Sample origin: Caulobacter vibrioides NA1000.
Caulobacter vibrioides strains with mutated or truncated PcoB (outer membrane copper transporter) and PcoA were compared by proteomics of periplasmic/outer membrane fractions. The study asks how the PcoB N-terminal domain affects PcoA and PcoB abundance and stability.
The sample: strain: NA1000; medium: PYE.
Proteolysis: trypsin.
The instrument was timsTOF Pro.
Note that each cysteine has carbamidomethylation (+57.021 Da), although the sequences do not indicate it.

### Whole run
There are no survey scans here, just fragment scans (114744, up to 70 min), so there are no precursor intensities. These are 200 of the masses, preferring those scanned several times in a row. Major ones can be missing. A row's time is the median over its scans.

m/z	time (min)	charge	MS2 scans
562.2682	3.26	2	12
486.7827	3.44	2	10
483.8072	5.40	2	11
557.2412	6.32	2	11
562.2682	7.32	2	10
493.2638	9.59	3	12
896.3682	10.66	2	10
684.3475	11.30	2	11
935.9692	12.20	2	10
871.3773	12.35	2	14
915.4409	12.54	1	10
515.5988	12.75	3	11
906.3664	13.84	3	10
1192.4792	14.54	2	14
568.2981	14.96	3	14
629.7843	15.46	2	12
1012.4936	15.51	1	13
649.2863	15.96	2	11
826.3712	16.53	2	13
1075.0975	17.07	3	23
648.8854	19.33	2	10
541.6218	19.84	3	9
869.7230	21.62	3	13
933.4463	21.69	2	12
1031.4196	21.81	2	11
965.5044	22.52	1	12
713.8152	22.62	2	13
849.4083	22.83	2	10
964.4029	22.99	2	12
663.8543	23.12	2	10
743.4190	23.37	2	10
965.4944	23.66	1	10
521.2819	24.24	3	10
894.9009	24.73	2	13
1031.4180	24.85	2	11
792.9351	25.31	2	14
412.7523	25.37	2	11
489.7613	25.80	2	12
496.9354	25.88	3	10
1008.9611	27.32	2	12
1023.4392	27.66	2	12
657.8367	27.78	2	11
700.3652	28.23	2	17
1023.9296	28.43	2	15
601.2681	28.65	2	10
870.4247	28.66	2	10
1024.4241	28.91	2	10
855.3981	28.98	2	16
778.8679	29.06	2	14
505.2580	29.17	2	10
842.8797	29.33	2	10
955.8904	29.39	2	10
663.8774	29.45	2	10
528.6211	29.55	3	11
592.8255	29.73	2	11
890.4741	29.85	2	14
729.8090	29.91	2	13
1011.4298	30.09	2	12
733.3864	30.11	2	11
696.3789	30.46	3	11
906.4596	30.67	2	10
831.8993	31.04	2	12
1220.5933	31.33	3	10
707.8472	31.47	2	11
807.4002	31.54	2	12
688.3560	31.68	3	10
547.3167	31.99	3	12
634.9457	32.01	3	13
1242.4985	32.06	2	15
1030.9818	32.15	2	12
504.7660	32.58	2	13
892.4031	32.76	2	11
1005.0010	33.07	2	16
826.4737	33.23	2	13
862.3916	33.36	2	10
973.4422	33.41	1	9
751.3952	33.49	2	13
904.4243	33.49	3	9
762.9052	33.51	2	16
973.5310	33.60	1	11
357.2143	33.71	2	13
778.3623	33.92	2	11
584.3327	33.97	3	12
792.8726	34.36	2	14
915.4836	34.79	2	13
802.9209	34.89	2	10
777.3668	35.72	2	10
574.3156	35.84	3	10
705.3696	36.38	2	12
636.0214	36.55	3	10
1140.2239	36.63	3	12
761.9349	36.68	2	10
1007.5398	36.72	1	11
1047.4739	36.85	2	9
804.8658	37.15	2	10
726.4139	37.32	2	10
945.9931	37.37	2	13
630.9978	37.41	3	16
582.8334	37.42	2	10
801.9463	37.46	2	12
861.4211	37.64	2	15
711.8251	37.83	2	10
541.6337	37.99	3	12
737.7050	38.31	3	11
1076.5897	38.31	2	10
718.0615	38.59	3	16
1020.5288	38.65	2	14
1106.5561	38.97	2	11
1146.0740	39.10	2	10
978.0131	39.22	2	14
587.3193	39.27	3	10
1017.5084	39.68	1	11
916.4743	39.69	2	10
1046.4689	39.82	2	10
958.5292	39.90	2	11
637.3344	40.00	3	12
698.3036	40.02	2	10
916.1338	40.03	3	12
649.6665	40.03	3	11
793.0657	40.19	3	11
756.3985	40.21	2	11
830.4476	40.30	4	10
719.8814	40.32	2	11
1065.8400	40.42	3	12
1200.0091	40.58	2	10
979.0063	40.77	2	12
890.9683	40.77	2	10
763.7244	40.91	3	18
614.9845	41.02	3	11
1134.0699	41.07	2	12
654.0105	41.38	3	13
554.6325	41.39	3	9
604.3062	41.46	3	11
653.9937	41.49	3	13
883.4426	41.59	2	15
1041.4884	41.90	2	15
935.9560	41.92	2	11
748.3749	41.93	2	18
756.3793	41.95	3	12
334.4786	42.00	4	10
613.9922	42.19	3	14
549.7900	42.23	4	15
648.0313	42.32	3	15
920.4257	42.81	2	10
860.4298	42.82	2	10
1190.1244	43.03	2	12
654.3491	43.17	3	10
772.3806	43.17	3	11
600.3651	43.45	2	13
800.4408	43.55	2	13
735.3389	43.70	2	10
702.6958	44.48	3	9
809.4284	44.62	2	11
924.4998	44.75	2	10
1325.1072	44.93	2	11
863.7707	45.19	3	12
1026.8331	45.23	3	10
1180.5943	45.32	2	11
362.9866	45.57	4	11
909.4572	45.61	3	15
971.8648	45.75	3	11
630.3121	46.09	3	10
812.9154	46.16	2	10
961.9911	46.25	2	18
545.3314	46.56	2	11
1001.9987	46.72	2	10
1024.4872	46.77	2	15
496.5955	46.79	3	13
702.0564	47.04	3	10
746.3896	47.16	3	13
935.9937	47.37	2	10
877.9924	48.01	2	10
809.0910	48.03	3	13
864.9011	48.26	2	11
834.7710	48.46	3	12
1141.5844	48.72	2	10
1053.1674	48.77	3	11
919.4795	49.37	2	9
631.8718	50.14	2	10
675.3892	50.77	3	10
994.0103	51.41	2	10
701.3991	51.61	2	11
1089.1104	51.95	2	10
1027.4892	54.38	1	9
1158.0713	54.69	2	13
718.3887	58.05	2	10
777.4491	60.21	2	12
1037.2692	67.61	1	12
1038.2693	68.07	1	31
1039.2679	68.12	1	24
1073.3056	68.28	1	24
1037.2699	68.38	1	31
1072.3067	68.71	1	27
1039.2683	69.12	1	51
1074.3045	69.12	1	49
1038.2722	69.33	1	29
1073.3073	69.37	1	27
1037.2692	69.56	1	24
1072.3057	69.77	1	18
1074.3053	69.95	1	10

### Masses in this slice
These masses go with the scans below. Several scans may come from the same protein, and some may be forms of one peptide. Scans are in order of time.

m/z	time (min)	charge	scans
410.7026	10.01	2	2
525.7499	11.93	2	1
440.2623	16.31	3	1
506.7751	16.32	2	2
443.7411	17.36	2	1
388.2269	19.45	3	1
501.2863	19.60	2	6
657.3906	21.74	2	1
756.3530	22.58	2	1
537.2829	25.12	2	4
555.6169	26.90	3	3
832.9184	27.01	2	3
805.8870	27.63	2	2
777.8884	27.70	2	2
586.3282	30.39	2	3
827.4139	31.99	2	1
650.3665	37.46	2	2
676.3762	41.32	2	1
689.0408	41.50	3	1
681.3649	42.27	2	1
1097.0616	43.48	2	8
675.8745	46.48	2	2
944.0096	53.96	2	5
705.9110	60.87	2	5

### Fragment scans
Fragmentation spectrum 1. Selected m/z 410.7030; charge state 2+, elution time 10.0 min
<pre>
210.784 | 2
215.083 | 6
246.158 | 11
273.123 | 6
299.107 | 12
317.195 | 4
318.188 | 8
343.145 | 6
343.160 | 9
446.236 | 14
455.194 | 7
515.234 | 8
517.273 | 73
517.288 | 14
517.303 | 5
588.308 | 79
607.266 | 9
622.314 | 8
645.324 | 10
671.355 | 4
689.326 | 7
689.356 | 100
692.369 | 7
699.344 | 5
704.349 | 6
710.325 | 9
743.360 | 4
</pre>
ID: MTAAEAAR (99%)
Protein: Organic solvent resistance transport system permease (CCNA_03809, A0A0H3CEF2)
Interpreted peaks:
y7	689.356
y6	588.308
y5	517.273
y4	446.236
y2	246.158
int. AAEA	343.160
b2-H2O	215.083
y7-H2O	671.355
y3	317.195

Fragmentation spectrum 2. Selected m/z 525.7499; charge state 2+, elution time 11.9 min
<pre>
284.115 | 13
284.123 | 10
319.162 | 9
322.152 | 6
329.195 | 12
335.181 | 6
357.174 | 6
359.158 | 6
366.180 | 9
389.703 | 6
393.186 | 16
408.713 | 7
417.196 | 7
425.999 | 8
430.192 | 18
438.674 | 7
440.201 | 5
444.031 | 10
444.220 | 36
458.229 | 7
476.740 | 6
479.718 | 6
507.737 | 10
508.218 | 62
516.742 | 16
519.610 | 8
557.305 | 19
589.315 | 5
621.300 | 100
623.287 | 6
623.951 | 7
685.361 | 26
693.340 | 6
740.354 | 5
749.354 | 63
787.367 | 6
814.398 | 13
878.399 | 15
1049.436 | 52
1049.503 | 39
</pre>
ID: ATEQIDAM[Oxidation]R (99%)
Protein: Organic solvent resistance transport system permease (CCNA_03809, A0A0H3CEF2)
Interpreted peaks:
y5	621.300
y6	749.354
y4	508.218
y4-CH4SO	444.220
y6-CH4SO	685.361
y5-CH4SO	557.305
b4	430.192
parent-H2O²⁺	516.742
y3	393.186
y7	878.399
y7-CH4SO	814.398
b3-H2O	284.123
y6-H2O²⁺	366.180
int. QID	357.174
y2	322.152

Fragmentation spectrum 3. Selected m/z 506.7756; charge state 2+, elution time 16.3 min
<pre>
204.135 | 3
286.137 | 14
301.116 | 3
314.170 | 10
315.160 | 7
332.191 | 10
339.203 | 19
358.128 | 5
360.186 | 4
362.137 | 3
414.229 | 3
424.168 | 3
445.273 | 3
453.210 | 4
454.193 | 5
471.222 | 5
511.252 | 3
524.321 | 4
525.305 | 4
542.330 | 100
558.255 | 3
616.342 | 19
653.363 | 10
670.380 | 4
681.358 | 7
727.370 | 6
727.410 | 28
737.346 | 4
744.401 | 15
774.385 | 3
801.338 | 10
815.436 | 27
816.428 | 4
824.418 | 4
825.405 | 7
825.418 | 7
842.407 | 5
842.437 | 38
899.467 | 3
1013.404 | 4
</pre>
ID: GLDGQPIQGK (50%) / GLDGQPLQGK (50%)
These differ only by I and L, which have the same mass.
Protein: Conserved hypothetical membrane protein (CCNA_00707, A0A0H3C6E7)
Interpreted peaks for the first candidate:
y5	542.330
y8	842.437
y7	727.410
int. QPI	339.203
b3	286.137
y3	332.191
y6-NH3	653.363
y8-NH3	825.405
b7	681.358
b5-NH3	454.193
b5	471.222
y5-NH3	525.305
b5-H2O	453.210
y6	670.380
y8-H2O	824.418
int. DGQ	301.116
y2	204.135
y4	445.273

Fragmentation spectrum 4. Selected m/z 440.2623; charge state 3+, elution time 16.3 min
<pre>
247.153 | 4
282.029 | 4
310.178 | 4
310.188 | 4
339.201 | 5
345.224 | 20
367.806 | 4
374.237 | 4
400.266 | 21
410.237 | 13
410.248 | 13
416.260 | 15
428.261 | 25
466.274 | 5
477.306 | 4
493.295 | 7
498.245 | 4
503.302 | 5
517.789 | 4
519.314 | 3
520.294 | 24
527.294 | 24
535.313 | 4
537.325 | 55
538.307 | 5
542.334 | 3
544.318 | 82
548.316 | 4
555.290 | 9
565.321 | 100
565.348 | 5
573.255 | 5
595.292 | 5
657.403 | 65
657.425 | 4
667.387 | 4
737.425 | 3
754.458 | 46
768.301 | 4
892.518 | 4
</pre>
ID: RVATHPIQALGR (99%)
Protein: Organic solvent resistance transport system permease (CCNA_03809, A0A0H3CEF2)
Interpreted peaks:
b5	565.321
y5	544.318
y6	657.403
a5	537.325
y7	754.458
b4	428.261
y5-NH3	527.294
a4	400.266
y3	345.224
y4	416.260
b4-H2O	410.248
int. PIQA	410.237
int. PIQ	339.201
b3-NH3	310.188
b10-H2O²⁺	535.313
y7-NH3	737.425

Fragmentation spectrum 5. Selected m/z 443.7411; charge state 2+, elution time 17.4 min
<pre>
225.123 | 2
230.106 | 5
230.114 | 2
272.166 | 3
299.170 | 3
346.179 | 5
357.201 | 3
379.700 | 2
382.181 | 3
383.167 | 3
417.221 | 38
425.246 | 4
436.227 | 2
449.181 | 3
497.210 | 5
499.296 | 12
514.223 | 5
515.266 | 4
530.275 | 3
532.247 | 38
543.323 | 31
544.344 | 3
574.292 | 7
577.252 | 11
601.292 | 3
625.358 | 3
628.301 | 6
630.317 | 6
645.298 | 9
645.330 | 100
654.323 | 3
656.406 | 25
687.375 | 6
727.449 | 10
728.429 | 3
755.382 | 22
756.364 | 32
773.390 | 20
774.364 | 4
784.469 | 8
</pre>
ID: IQLDANGR (99%)
Protein: Conserved hypothetical membrane protein (CCNA_00707, A0A0H3C6E7)
Interpreted peaks:
y6	645.330
y4	417.221
y5	532.247
y7-NH3	756.364
y7-H2O	755.382
y7	773.390
y6-NH3	628.301
y3	346.179
b2-NH3	225.123

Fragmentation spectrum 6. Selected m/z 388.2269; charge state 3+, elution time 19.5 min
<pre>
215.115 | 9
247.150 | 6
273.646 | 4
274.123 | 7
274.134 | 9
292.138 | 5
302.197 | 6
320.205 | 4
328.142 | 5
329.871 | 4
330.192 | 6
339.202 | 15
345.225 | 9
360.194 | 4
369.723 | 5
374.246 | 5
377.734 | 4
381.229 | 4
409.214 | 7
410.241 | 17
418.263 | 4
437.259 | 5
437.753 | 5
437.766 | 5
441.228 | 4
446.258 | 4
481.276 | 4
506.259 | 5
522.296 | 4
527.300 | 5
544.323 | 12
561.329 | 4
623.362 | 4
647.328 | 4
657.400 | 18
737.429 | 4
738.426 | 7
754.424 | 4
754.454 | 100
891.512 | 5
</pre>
Relative to scan 4, this peptide measures about 156.11 Da lighter. Shared peaks include scan 4's y3, y5, y6 and y7. Moved by the same mass: scan 4's b5 to 409.214 (b4 here).
ID: VATHPIQALGR (99%)
Protein: Organic solvent resistance transport system permease (CCNA_03809, A0A0H3CEF2)
Interpreted peaks:
y7	754.454
y6	657.400
int. PIQA	410.241
int. PIQ	339.202
y5	544.323
y2-NH3	215.115
y3	345.225
b4	409.214
y8	891.512
y5-NH3	527.300
y8-NH3²⁺	437.753
y7²⁺	377.734
y8²⁺	446.258
y7-NH3	737.429

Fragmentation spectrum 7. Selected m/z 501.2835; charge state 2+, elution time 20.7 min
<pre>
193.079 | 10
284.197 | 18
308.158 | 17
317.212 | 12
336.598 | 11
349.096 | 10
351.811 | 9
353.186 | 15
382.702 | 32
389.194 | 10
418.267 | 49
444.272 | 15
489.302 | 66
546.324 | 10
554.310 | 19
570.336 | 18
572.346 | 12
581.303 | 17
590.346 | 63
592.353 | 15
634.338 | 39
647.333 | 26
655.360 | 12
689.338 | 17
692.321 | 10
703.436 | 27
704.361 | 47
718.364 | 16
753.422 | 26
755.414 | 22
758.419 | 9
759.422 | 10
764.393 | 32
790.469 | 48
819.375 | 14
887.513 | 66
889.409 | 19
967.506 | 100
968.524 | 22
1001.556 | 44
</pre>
ID: NPSLTATVAK (99%)
Protein: Uncharacterized protein (CCNA_03673, A0A0H3CFL5)
Interpreted peaks:
y9	887.513
y5	489.302
y6	590.346
y4	418.267
y8	790.469
y7	703.436
y9²⁺	444.272
y6-H2O	572.346

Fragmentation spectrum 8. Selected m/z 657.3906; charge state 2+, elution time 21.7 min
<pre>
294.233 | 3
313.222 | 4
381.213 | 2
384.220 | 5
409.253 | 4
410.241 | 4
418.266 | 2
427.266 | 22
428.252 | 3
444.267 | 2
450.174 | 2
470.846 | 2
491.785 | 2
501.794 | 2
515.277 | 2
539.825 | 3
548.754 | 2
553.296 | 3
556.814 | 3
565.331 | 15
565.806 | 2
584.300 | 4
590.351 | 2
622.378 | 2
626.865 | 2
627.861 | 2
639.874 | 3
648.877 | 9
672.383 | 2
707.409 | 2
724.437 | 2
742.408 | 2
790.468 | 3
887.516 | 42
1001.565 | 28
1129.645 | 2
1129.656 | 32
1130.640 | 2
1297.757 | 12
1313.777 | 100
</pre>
Against scan 7, the neutral mass is about 312.21 Da heavier. Shared peaks include that scan's y4, y6, y8, y9 and y9²⁺.
ID: ALKNPSLTATVAK (99%)
Protein: Uncharacterized protein (CCNA_03673, A0A0H3CFL5)
Interpreted peaks:
parent	1313.777
y9	887.516
y11	1129.656
y10	1001.565
b4	427.266
y11²⁺	565.331
parent-NH3²⁺	648.877
b4-NH3	410.241
b3	313.222
b4-H2O	409.253
y11-NH3²⁺	556.814
y8	790.468
y6	590.351
y9²⁺	444.267
b7	724.437
y4	418.266
b7-NH3	707.409

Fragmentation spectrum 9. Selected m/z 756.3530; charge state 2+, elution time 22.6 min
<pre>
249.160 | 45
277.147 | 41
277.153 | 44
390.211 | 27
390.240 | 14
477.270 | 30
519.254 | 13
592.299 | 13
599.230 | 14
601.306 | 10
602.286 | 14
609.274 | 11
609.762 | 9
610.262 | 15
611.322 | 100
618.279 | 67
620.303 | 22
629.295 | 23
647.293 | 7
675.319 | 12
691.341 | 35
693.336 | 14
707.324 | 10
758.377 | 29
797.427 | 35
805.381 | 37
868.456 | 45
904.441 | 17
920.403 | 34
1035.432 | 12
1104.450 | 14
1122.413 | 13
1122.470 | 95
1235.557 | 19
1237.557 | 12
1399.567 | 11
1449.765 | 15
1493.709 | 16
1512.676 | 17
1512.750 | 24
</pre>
ID: YLISDDNATESQR (99%)
Protein: Conserved hypothetical membrane protein (CCNA_00707, A0A0H3C6E7)
Interpreted peaks:
y10	1122.470
y11²⁺	618.279
a2	249.160
b2	277.153
y7	805.381
y6	691.341
y8	920.403
b4	477.270
y3	390.211
y5	620.303
y11	1235.557
y5-H2O	602.286
b3	390.240
y10-H2O	1104.450
b5	592.299
y4	519.254
y9	1035.432
y11-H2O²⁺	609.274
b6	707.324
y11-NH3²⁺	609.762

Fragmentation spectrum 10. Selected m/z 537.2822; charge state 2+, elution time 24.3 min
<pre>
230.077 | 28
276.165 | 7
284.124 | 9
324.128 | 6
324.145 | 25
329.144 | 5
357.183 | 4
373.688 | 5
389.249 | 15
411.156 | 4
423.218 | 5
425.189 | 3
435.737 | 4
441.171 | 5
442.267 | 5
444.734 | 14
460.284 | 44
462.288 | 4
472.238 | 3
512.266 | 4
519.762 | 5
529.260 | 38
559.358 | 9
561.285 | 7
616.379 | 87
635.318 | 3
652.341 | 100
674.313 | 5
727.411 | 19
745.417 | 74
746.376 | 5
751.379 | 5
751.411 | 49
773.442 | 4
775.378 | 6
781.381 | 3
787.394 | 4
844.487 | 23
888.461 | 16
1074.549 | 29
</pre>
ID: DNVEGVALTR (99%)
Protein: Conserved hypothetical membrane protein (CCNA_00707, A0A0H3C6E7)
Interpreted peaks:
y6	616.379
y7	745.417
y4	460.284
b2	230.077
y8	844.487
y7-H2O	727.411
y3	389.249
y5	559.358
y2	276.165
b3	329.144

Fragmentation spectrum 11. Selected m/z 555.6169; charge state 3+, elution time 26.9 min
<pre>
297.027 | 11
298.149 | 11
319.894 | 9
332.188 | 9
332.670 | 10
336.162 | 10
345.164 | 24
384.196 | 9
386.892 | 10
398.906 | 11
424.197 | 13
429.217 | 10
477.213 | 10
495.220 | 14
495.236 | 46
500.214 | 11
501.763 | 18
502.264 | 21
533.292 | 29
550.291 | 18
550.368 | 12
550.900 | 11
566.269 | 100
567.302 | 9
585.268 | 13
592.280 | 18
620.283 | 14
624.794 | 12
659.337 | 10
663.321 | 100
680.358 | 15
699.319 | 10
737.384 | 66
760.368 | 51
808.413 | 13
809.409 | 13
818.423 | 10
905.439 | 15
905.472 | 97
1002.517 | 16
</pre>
ID: AASHQAPPPAGFDLTGK (99%)
Protein: Uncharacterized protein (CCNA_03673, A0A0H3CFL5)
Interpreted peaks:
b7	663.321
b6	566.269
y9	905.472
y7	737.384
b8	760.368
b5	495.236
y5	533.292
y10²⁺+i	502.264
y10²⁺	501.763
y11²⁺	550.291
y10	1002.517
y6	680.358
int. ASHQ	424.197
y8	808.413
int. PPAGFD	585.268
b5-H2O	477.213
b9²⁺	429.217

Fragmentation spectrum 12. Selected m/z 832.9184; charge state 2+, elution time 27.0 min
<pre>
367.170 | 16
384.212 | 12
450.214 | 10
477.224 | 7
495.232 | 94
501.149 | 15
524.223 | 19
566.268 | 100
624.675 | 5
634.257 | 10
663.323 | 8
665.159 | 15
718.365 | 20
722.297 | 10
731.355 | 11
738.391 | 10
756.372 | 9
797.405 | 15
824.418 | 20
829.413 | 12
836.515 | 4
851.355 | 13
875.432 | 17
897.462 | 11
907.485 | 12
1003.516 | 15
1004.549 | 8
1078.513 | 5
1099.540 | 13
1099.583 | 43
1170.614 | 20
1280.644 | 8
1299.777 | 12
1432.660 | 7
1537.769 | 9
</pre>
The same neutral mass as scan 11, at another charge and at about the same time. The peaks in common include scan 11's b5, b6 and b7.
ID: AASHQAPPPAGFDLTGK (90%)
Protein: Uncharacterized protein (CCNA_03673, A0A0H3CFL5)
Interpreted peaks:
b6	566.268
b5	495.232
y11	1099.583
y12	1170.614
parent-NH3²⁺	824.418
y14²⁺	718.365
b4	367.170
y16²⁺	797.405
b15²⁺	731.355
b7	663.323
y13-H2O	1280.644
b5-H2O	477.224

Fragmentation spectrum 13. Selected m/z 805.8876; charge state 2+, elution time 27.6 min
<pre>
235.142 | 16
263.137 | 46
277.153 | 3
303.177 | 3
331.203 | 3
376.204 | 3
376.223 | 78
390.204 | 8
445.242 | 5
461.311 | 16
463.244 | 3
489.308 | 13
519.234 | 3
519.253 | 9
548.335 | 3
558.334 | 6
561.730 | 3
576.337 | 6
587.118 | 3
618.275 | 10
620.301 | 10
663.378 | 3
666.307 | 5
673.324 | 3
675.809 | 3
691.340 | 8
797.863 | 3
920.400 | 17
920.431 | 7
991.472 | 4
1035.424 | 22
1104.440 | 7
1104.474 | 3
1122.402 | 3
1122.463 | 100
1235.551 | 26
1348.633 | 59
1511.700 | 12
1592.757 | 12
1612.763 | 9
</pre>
Against scan 9, this peptide measures about 99.07 Da heavier. The peaks in common include that scan's y4, y5, y6, y8, y9, y10, y11 and y11²⁺. Moved by the same mass: scan 9's b2 to 376.223 (b3 here), b3 to 489.308 (b4 here), b4 to 576.337 (b5 here).
ID: VYLISDDNATESQR (99%)
Protein: Conserved hypothetical membrane protein (CCNA_00707, A0A0H3C6E7)
Interpreted peaks:
y10	1122.463
b3	376.223
y12	1348.633
b2	263.137
y11	1235.551
y9	1035.424
y8	920.400
a2	235.142
a4	461.311
b4	489.308
y13	1511.700
y11²⁺	618.275
y5	620.301
y4	519.253
y6	691.340
y3	390.204
y10-H2O	1104.440
b8	920.431
b5-H2O	558.334
b5	576.337
y12-NH3²⁺	666.307
b9	991.472
y2	303.177
y10²⁺	561.730
int. YL	277.153
y6-H2O	673.324

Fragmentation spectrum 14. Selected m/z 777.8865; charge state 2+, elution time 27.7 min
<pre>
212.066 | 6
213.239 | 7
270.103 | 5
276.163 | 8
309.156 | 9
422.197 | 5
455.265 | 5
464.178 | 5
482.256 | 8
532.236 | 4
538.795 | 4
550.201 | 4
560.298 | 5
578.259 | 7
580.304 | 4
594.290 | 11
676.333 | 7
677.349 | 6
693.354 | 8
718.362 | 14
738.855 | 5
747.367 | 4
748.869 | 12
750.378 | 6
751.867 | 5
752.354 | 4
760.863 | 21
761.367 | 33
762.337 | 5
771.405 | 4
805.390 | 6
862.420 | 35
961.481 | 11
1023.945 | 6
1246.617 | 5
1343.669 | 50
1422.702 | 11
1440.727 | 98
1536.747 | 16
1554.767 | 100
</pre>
ID: NPPGDLVGSSAFHTR (99%)
Protein: DNA (cytosine-5-)-methyltransferase (CCNA_03741, A0A0H3CFS9)
Interpreted peaks:
parent	1554.767
y14	1440.727
y13	1343.669
y8	862.420
y6	718.362
y9	961.481
b6	594.290
y14-H2O	1422.702
b3	309.156
y2	276.163
b7	693.354
b7-NH3	676.333
y7	805.390
b8	750.378
b5-NH3	464.178
y12	1246.617
y4	560.298

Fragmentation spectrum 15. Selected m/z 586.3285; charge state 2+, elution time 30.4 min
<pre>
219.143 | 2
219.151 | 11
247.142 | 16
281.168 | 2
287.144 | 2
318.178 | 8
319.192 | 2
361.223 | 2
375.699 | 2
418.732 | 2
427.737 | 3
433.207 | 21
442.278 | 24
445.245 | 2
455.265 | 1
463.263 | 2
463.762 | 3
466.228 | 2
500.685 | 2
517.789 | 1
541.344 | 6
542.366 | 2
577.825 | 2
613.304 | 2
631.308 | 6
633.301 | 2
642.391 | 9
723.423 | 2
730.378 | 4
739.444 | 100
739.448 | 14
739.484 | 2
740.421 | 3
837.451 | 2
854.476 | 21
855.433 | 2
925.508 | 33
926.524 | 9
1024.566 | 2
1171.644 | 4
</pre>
ID: FVADPTVPVAR (99%)
Protein: Conserved hypothetical membrane protein (CCNA_00707, A0A0H3C6E7)
Interpreted peaks:
y9	925.508
y4	442.278
y8	854.476
b4	433.207
b2	247.142
y7	739.448
a2	219.151
y6	642.391
b3	318.178
y5	541.344
b6	631.308
b7	730.378
parent	1171.644
y8²⁺	427.737
y8-NH3	837.451
y10	1024.566
y9²⁺	463.263
b6-H2O	613.304
y8-H2O²⁺	418.732
y7-H2O²⁺	361.223

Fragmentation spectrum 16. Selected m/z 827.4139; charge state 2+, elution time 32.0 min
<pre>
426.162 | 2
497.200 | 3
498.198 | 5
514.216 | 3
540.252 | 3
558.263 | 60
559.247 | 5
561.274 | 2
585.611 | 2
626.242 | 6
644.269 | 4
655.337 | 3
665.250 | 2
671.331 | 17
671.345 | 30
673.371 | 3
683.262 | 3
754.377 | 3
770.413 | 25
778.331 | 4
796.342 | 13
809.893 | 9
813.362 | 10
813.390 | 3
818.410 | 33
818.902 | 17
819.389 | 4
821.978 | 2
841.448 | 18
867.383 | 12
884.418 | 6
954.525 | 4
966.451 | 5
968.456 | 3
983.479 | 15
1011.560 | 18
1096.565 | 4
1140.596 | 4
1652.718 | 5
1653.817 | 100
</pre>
ID: QQADAEGLAVLPNGDR (90%)
Protein: Conserved hypothetical membrane protein (CCNA_00707, A0A0H3C6E7)
Interpreted peaks:
parent	1653.817
y5	558.263
parent-H2O²⁺	818.410
y6	671.345
y7	770.413
y10	1011.560
y8	841.448
parent-NH3²⁺	818.902
b10	983.479
b8-NH3	796.342
b9-NH3	867.383
b8	813.362
b6-NH3	626.242
b9	884.418
b10-NH3	966.451
y11	1140.596
b11	1096.565
y9	954.525
b5-NH3	497.200
b7-NH3	683.262
b5	514.216
y15-H2O²⁺	754.377
y5-H2O	540.252
b4-NH3	426.162

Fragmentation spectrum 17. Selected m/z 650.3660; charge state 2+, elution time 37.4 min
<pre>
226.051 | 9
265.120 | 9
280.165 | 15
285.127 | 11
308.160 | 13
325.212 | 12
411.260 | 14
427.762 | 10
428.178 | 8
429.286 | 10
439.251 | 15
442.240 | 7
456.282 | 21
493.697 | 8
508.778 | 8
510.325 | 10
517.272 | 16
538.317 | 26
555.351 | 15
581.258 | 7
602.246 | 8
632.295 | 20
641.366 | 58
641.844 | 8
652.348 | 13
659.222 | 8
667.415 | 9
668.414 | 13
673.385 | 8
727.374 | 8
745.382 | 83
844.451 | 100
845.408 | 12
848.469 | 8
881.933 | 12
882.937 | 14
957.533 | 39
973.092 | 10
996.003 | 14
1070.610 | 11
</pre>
ID: QTLLVIDGGEVR (99%)
Protein: DNA (cytosine-5-)-methyltransferase (CCNA_03741, A0A0H3CFS9)
Interpreted peaks:
y8	844.451
y7	745.382
parent-H2O²⁺	641.366
y9	957.533
b5-NH3	538.317
b4	456.282
y6	632.295
y5	517.272
b4-NH3	439.251
b5	555.351
y10	1070.610
parent-NH3²⁺	641.844
y7-H2O	727.374
y4-H2O	442.240

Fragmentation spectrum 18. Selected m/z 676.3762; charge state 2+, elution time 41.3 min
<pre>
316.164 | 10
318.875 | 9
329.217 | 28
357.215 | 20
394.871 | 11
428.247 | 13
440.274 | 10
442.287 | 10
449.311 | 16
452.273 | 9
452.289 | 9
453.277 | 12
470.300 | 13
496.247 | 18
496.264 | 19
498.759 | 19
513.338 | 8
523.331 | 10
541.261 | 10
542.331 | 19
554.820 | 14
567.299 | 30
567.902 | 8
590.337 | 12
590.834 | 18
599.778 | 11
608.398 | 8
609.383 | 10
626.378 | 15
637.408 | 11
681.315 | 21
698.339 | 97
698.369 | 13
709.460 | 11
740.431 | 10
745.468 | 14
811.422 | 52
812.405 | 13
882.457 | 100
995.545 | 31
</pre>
ID: TAALLALMAPSHR (99%)
Protein: DNA (cytosine-5-)-methyltransferase (CCNA_03741, A0A0H3CFS9)
Interpreted peaks:
y8	882.457
y6	698.339
y7	811.422
y9	995.545
y5	567.299
a4	329.217
y6-NH3	681.315
b4	357.215
y4	496.264
y11²⁺+i	590.834
y10²⁺	554.820
b5	470.300
y11²⁺	590.337
b6-H2O	523.331
b5-H2O	452.289

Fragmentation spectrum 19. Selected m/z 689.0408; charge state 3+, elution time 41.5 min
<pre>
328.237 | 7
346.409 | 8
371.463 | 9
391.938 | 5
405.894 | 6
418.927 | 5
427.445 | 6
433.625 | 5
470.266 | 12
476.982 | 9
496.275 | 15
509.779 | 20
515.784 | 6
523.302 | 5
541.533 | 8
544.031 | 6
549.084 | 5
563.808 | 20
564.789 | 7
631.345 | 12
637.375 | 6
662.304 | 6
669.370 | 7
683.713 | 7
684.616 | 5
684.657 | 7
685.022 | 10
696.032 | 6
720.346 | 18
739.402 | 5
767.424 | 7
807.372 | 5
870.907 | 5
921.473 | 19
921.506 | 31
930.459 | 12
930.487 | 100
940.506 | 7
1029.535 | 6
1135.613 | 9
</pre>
ID: VGPEIAVTATPVPLDTTNAAK (90%)
Protein: Conserved hypothetical membrane protein (CCNA_00707, A0A0H3C6E7)
Interpreted peaks:
y9	930.487
b10-H2O	921.506
y11²⁺	563.808
y7	720.346
b5	496.275
b8	767.424

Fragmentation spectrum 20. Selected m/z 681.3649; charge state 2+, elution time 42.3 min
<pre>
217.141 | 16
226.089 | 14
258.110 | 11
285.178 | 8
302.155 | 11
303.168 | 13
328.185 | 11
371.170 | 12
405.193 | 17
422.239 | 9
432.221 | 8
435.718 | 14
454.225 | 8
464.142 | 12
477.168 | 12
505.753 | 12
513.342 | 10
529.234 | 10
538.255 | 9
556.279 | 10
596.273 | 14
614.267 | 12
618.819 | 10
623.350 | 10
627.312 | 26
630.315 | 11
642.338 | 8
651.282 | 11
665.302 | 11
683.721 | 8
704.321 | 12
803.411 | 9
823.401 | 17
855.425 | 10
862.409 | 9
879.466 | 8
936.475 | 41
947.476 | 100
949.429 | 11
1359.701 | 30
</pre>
ID: LMGLPDSYQLPK (90%)
Protein: DNA (cytosine-5-)-methyltransferase (CCNA_03741, A0A0H3CFS9)
Interpreted peaks:
y8	947.476
b6	627.312
a2	217.141
int. PDSYQL	704.321
b3	302.155

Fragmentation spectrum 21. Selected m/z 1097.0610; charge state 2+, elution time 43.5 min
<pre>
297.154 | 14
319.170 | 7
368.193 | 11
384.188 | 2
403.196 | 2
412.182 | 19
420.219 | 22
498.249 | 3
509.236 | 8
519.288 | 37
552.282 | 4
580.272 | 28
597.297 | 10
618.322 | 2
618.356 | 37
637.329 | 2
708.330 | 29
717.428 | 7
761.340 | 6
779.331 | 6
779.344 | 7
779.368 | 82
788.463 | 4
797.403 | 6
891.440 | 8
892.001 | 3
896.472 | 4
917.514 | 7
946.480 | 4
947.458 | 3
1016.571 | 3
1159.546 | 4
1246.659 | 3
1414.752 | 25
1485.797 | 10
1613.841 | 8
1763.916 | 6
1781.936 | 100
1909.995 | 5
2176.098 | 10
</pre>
ID: no reliable match

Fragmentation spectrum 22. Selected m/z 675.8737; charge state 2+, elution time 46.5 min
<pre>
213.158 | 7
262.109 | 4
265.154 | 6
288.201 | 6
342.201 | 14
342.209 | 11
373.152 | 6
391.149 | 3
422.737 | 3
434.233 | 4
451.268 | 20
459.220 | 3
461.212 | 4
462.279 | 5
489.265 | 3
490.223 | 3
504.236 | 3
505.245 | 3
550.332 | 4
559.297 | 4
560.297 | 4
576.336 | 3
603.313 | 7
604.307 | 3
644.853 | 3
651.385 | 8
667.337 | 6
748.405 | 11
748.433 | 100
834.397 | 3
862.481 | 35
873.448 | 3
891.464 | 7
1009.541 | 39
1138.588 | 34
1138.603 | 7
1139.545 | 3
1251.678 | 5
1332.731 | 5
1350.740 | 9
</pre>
ID: VLEFNPTVYIR (99%)
Protein: Organic solvent resistance transport system permease (CCNA_03809, A0A0H3CEF2)
Interpreted peaks:
y6	748.433
y8	1009.541
y7	862.481
y9	1138.588
y3	451.268
b3	342.201
parent	1350.740
y5	651.385
b5	603.313
b2	213.158
y2	288.201
y10	1251.678
y4	550.332
y3-NH3	434.233
b4	489.265
y7-H2O²⁺	422.737

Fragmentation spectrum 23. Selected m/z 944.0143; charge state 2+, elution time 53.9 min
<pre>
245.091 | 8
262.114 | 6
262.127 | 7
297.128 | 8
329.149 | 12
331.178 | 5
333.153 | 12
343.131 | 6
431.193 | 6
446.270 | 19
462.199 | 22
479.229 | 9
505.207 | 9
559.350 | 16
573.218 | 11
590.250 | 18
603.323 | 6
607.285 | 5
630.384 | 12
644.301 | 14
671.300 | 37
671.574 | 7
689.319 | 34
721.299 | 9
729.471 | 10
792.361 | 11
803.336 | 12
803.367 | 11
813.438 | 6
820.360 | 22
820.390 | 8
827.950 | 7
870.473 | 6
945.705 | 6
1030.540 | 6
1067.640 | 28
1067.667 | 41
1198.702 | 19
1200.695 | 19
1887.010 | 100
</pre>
ID: FNAEQVMPQIVALGITR (99%)
Protein: Organic solvent resistance transport system permease (CCNA_03809, A0A0H3CEF2)
Interpreted peaks:
parent	1887.010
y10	1067.667
b6-H2O	671.300
b6	689.319
b4	462.199
b7	820.360
y4	446.270
y11	1198.702
b5	590.250
y5	559.350
b7-NH3	803.336
y6	630.384
b3	333.153
b5-NH3	573.218
a7	792.361
y7	729.471
b2-NH3	245.091
y15²⁺	813.438
y16²⁺	870.473
b2	262.114

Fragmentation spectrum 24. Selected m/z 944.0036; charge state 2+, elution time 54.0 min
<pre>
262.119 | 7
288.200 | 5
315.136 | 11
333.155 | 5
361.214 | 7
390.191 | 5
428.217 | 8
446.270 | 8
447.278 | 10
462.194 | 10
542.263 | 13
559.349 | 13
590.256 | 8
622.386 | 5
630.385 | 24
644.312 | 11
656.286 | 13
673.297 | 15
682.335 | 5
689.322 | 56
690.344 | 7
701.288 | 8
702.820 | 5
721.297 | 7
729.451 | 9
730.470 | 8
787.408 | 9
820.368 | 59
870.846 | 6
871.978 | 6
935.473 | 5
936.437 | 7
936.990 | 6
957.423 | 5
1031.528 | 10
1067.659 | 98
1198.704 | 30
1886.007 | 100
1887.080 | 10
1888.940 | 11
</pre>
Same precursor as scan 23 and at about the same time. Shared peaks include scan 23's b5, b6, b7, y4, y5, y6, y10 and y11.
ID: FNAEQVMPQIVALGITR (90%)
Protein: Organic solvent resistance transport system permease (CCNA_03809, A0A0H3CEF2)
Interpreted peaks:
y10	1067.659
b7	820.368
b6	689.322
y11	1198.704
y6	630.385
y5	559.349
b4	462.194
y7	729.451
y4	446.270
b5	590.256
b2	262.119
b3	333.155
int. PQIVAL	622.386

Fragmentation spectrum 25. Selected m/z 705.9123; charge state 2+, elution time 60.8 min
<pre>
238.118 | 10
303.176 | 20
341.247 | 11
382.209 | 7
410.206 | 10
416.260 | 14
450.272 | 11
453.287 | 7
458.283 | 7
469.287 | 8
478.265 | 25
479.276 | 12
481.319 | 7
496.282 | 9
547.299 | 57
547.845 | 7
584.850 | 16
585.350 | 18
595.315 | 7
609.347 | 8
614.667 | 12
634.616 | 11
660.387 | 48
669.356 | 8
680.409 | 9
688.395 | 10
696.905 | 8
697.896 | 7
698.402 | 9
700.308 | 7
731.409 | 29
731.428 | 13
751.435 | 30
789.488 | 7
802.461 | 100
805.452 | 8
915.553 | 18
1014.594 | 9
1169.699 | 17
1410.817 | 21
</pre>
ID: ELGPVLAALMLAGR (99%)
Protein: Organic solvent resistance transport system permease (CCNA_03809, A0A0H3CEF2)
Interpreted peaks:
y8	802.461
y5	547.299
y6	660.387
b8	751.435
b5-H2O	478.265
parent	1410.817
y3	303.176
y12²⁺+i	585.350
y9	915.553
y12²⁺	584.850
y4	416.260
y7	731.428
b5	496.282
b7	680.409
y10	1014.594
parent-H2O²⁺	696.905
y9²⁺	458.283

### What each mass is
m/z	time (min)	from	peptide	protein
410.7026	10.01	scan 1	MTAAEAAR	Organic solvent resistance transport system permease (A0A0H3CEF2)
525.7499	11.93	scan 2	ATEQIDAM[Oxidation]R	Organic solvent resistance transport system permease (A0A0H3CEF2)
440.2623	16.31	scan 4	RVATHPIQALGR	Organic solvent resistance transport system permease (A0A0H3CEF2)
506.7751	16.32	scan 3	GLDGQPIQGK (I or L uncertain)	Conserved hypothetical membrane protein (A0A0H3C6E7)
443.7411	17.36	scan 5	IQLDANGR	Conserved hypothetical membrane protein (A0A0H3C6E7)
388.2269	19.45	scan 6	VATHPIQALGR	Organic solvent resistance transport system permease (A0A0H3CEF2)
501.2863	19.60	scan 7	NPSLTATVAK	Uncharacterized protein (A0A0H3CFL5)
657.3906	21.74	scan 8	ALKNPSLTATVAK	Uncharacterized protein (A0A0H3CFL5)
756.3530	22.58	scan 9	YLISDDNATESQR	Conserved hypothetical membrane protein (A0A0H3C6E7)
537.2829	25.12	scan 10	DNVEGVALTR	Conserved hypothetical membrane protein (A0A0H3C6E7)
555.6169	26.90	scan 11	AASHQAPPPAGFDLTGK	Uncharacterized protein (A0A0H3CFL5)
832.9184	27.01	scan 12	AASHQAPPPAGFDLTGK	Uncharacterized protein (A0A0H3CFL5)
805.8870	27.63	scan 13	VYLISDDNATESQR	Conserved hypothetical membrane protein (A0A0H3C6E7)
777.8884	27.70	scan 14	NPPGDLVGSSAFHTR	DNA (cytosine-5-)-methyltransferase (A0A0H3CFS9)
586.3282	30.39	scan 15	FVADPTVPVAR	Conserved hypothetical membrane protein (A0A0H3C6E7)
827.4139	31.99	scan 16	QQADAEGLAVLPNGDR	Conserved hypothetical membrane protein (A0A0H3C6E7)
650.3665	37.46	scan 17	QTLLVIDGGEVR	DNA (cytosine-5-)-methyltransferase (A0A0H3CFS9)
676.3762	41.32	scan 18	TAALLALMAPSHR	DNA (cytosine-5-)-methyltransferase (A0A0H3CFS9)
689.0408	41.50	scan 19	VGPEIAVTATPVPLDTTNAAK	Conserved hypothetical membrane protein (A0A0H3C6E7)
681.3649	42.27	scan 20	LMGLPDSYQLPK	DNA (cytosine-5-)-methyltransferase (A0A0H3CFS9)
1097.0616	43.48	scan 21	unknown	-
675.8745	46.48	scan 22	VLEFNPTVYIR	Organic solvent resistance transport system permease (A0A0H3CEF2)
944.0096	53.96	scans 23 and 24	FNAEQVMPQIVALGITR	Organic solvent resistance transport system permease (A0A0H3CEF2)
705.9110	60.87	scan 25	ELGPVLAALMLAGR	Organic solvent resistance transport system permease (A0A0H3CEF2)

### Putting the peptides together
- Scans 1, 2, 4, 6, 22, 23, 24 and 25: 7 peptides of Organic solvent resistance transport system permease (CCNA_03809, A0A0H3CEF2). These scans cover residues 1-20, 90-120, 134-142 and 186-196 of its 269 residues.
- Scans 3, 5, 9, 10, 13, 15, 16 and 19: 8 peptides of Conserved hypothetical membrane protein (CCNA_00707, A0A0H3C6E7). These scans cover residues 40-60, 111-118, 132-157, 274-284, 300-309 and 317-330 of its 360 residues.
- Scans 7, 8, 11 and 12: 3 peptides of Uncharacterized protein (CCNA_03673, A0A0H3CFL5). These scans cover residues 72-88 and 111-123 of its 133 residues.
- Scans 14, 17, 18 and 20: 4 peptides of DNA (cytosine-5-)-methyltransferase (CCNA_03741, A0A0H3CFS9). These scans cover residues 175-189, 239-251, 300-311 and 323-334 of its 374 residues.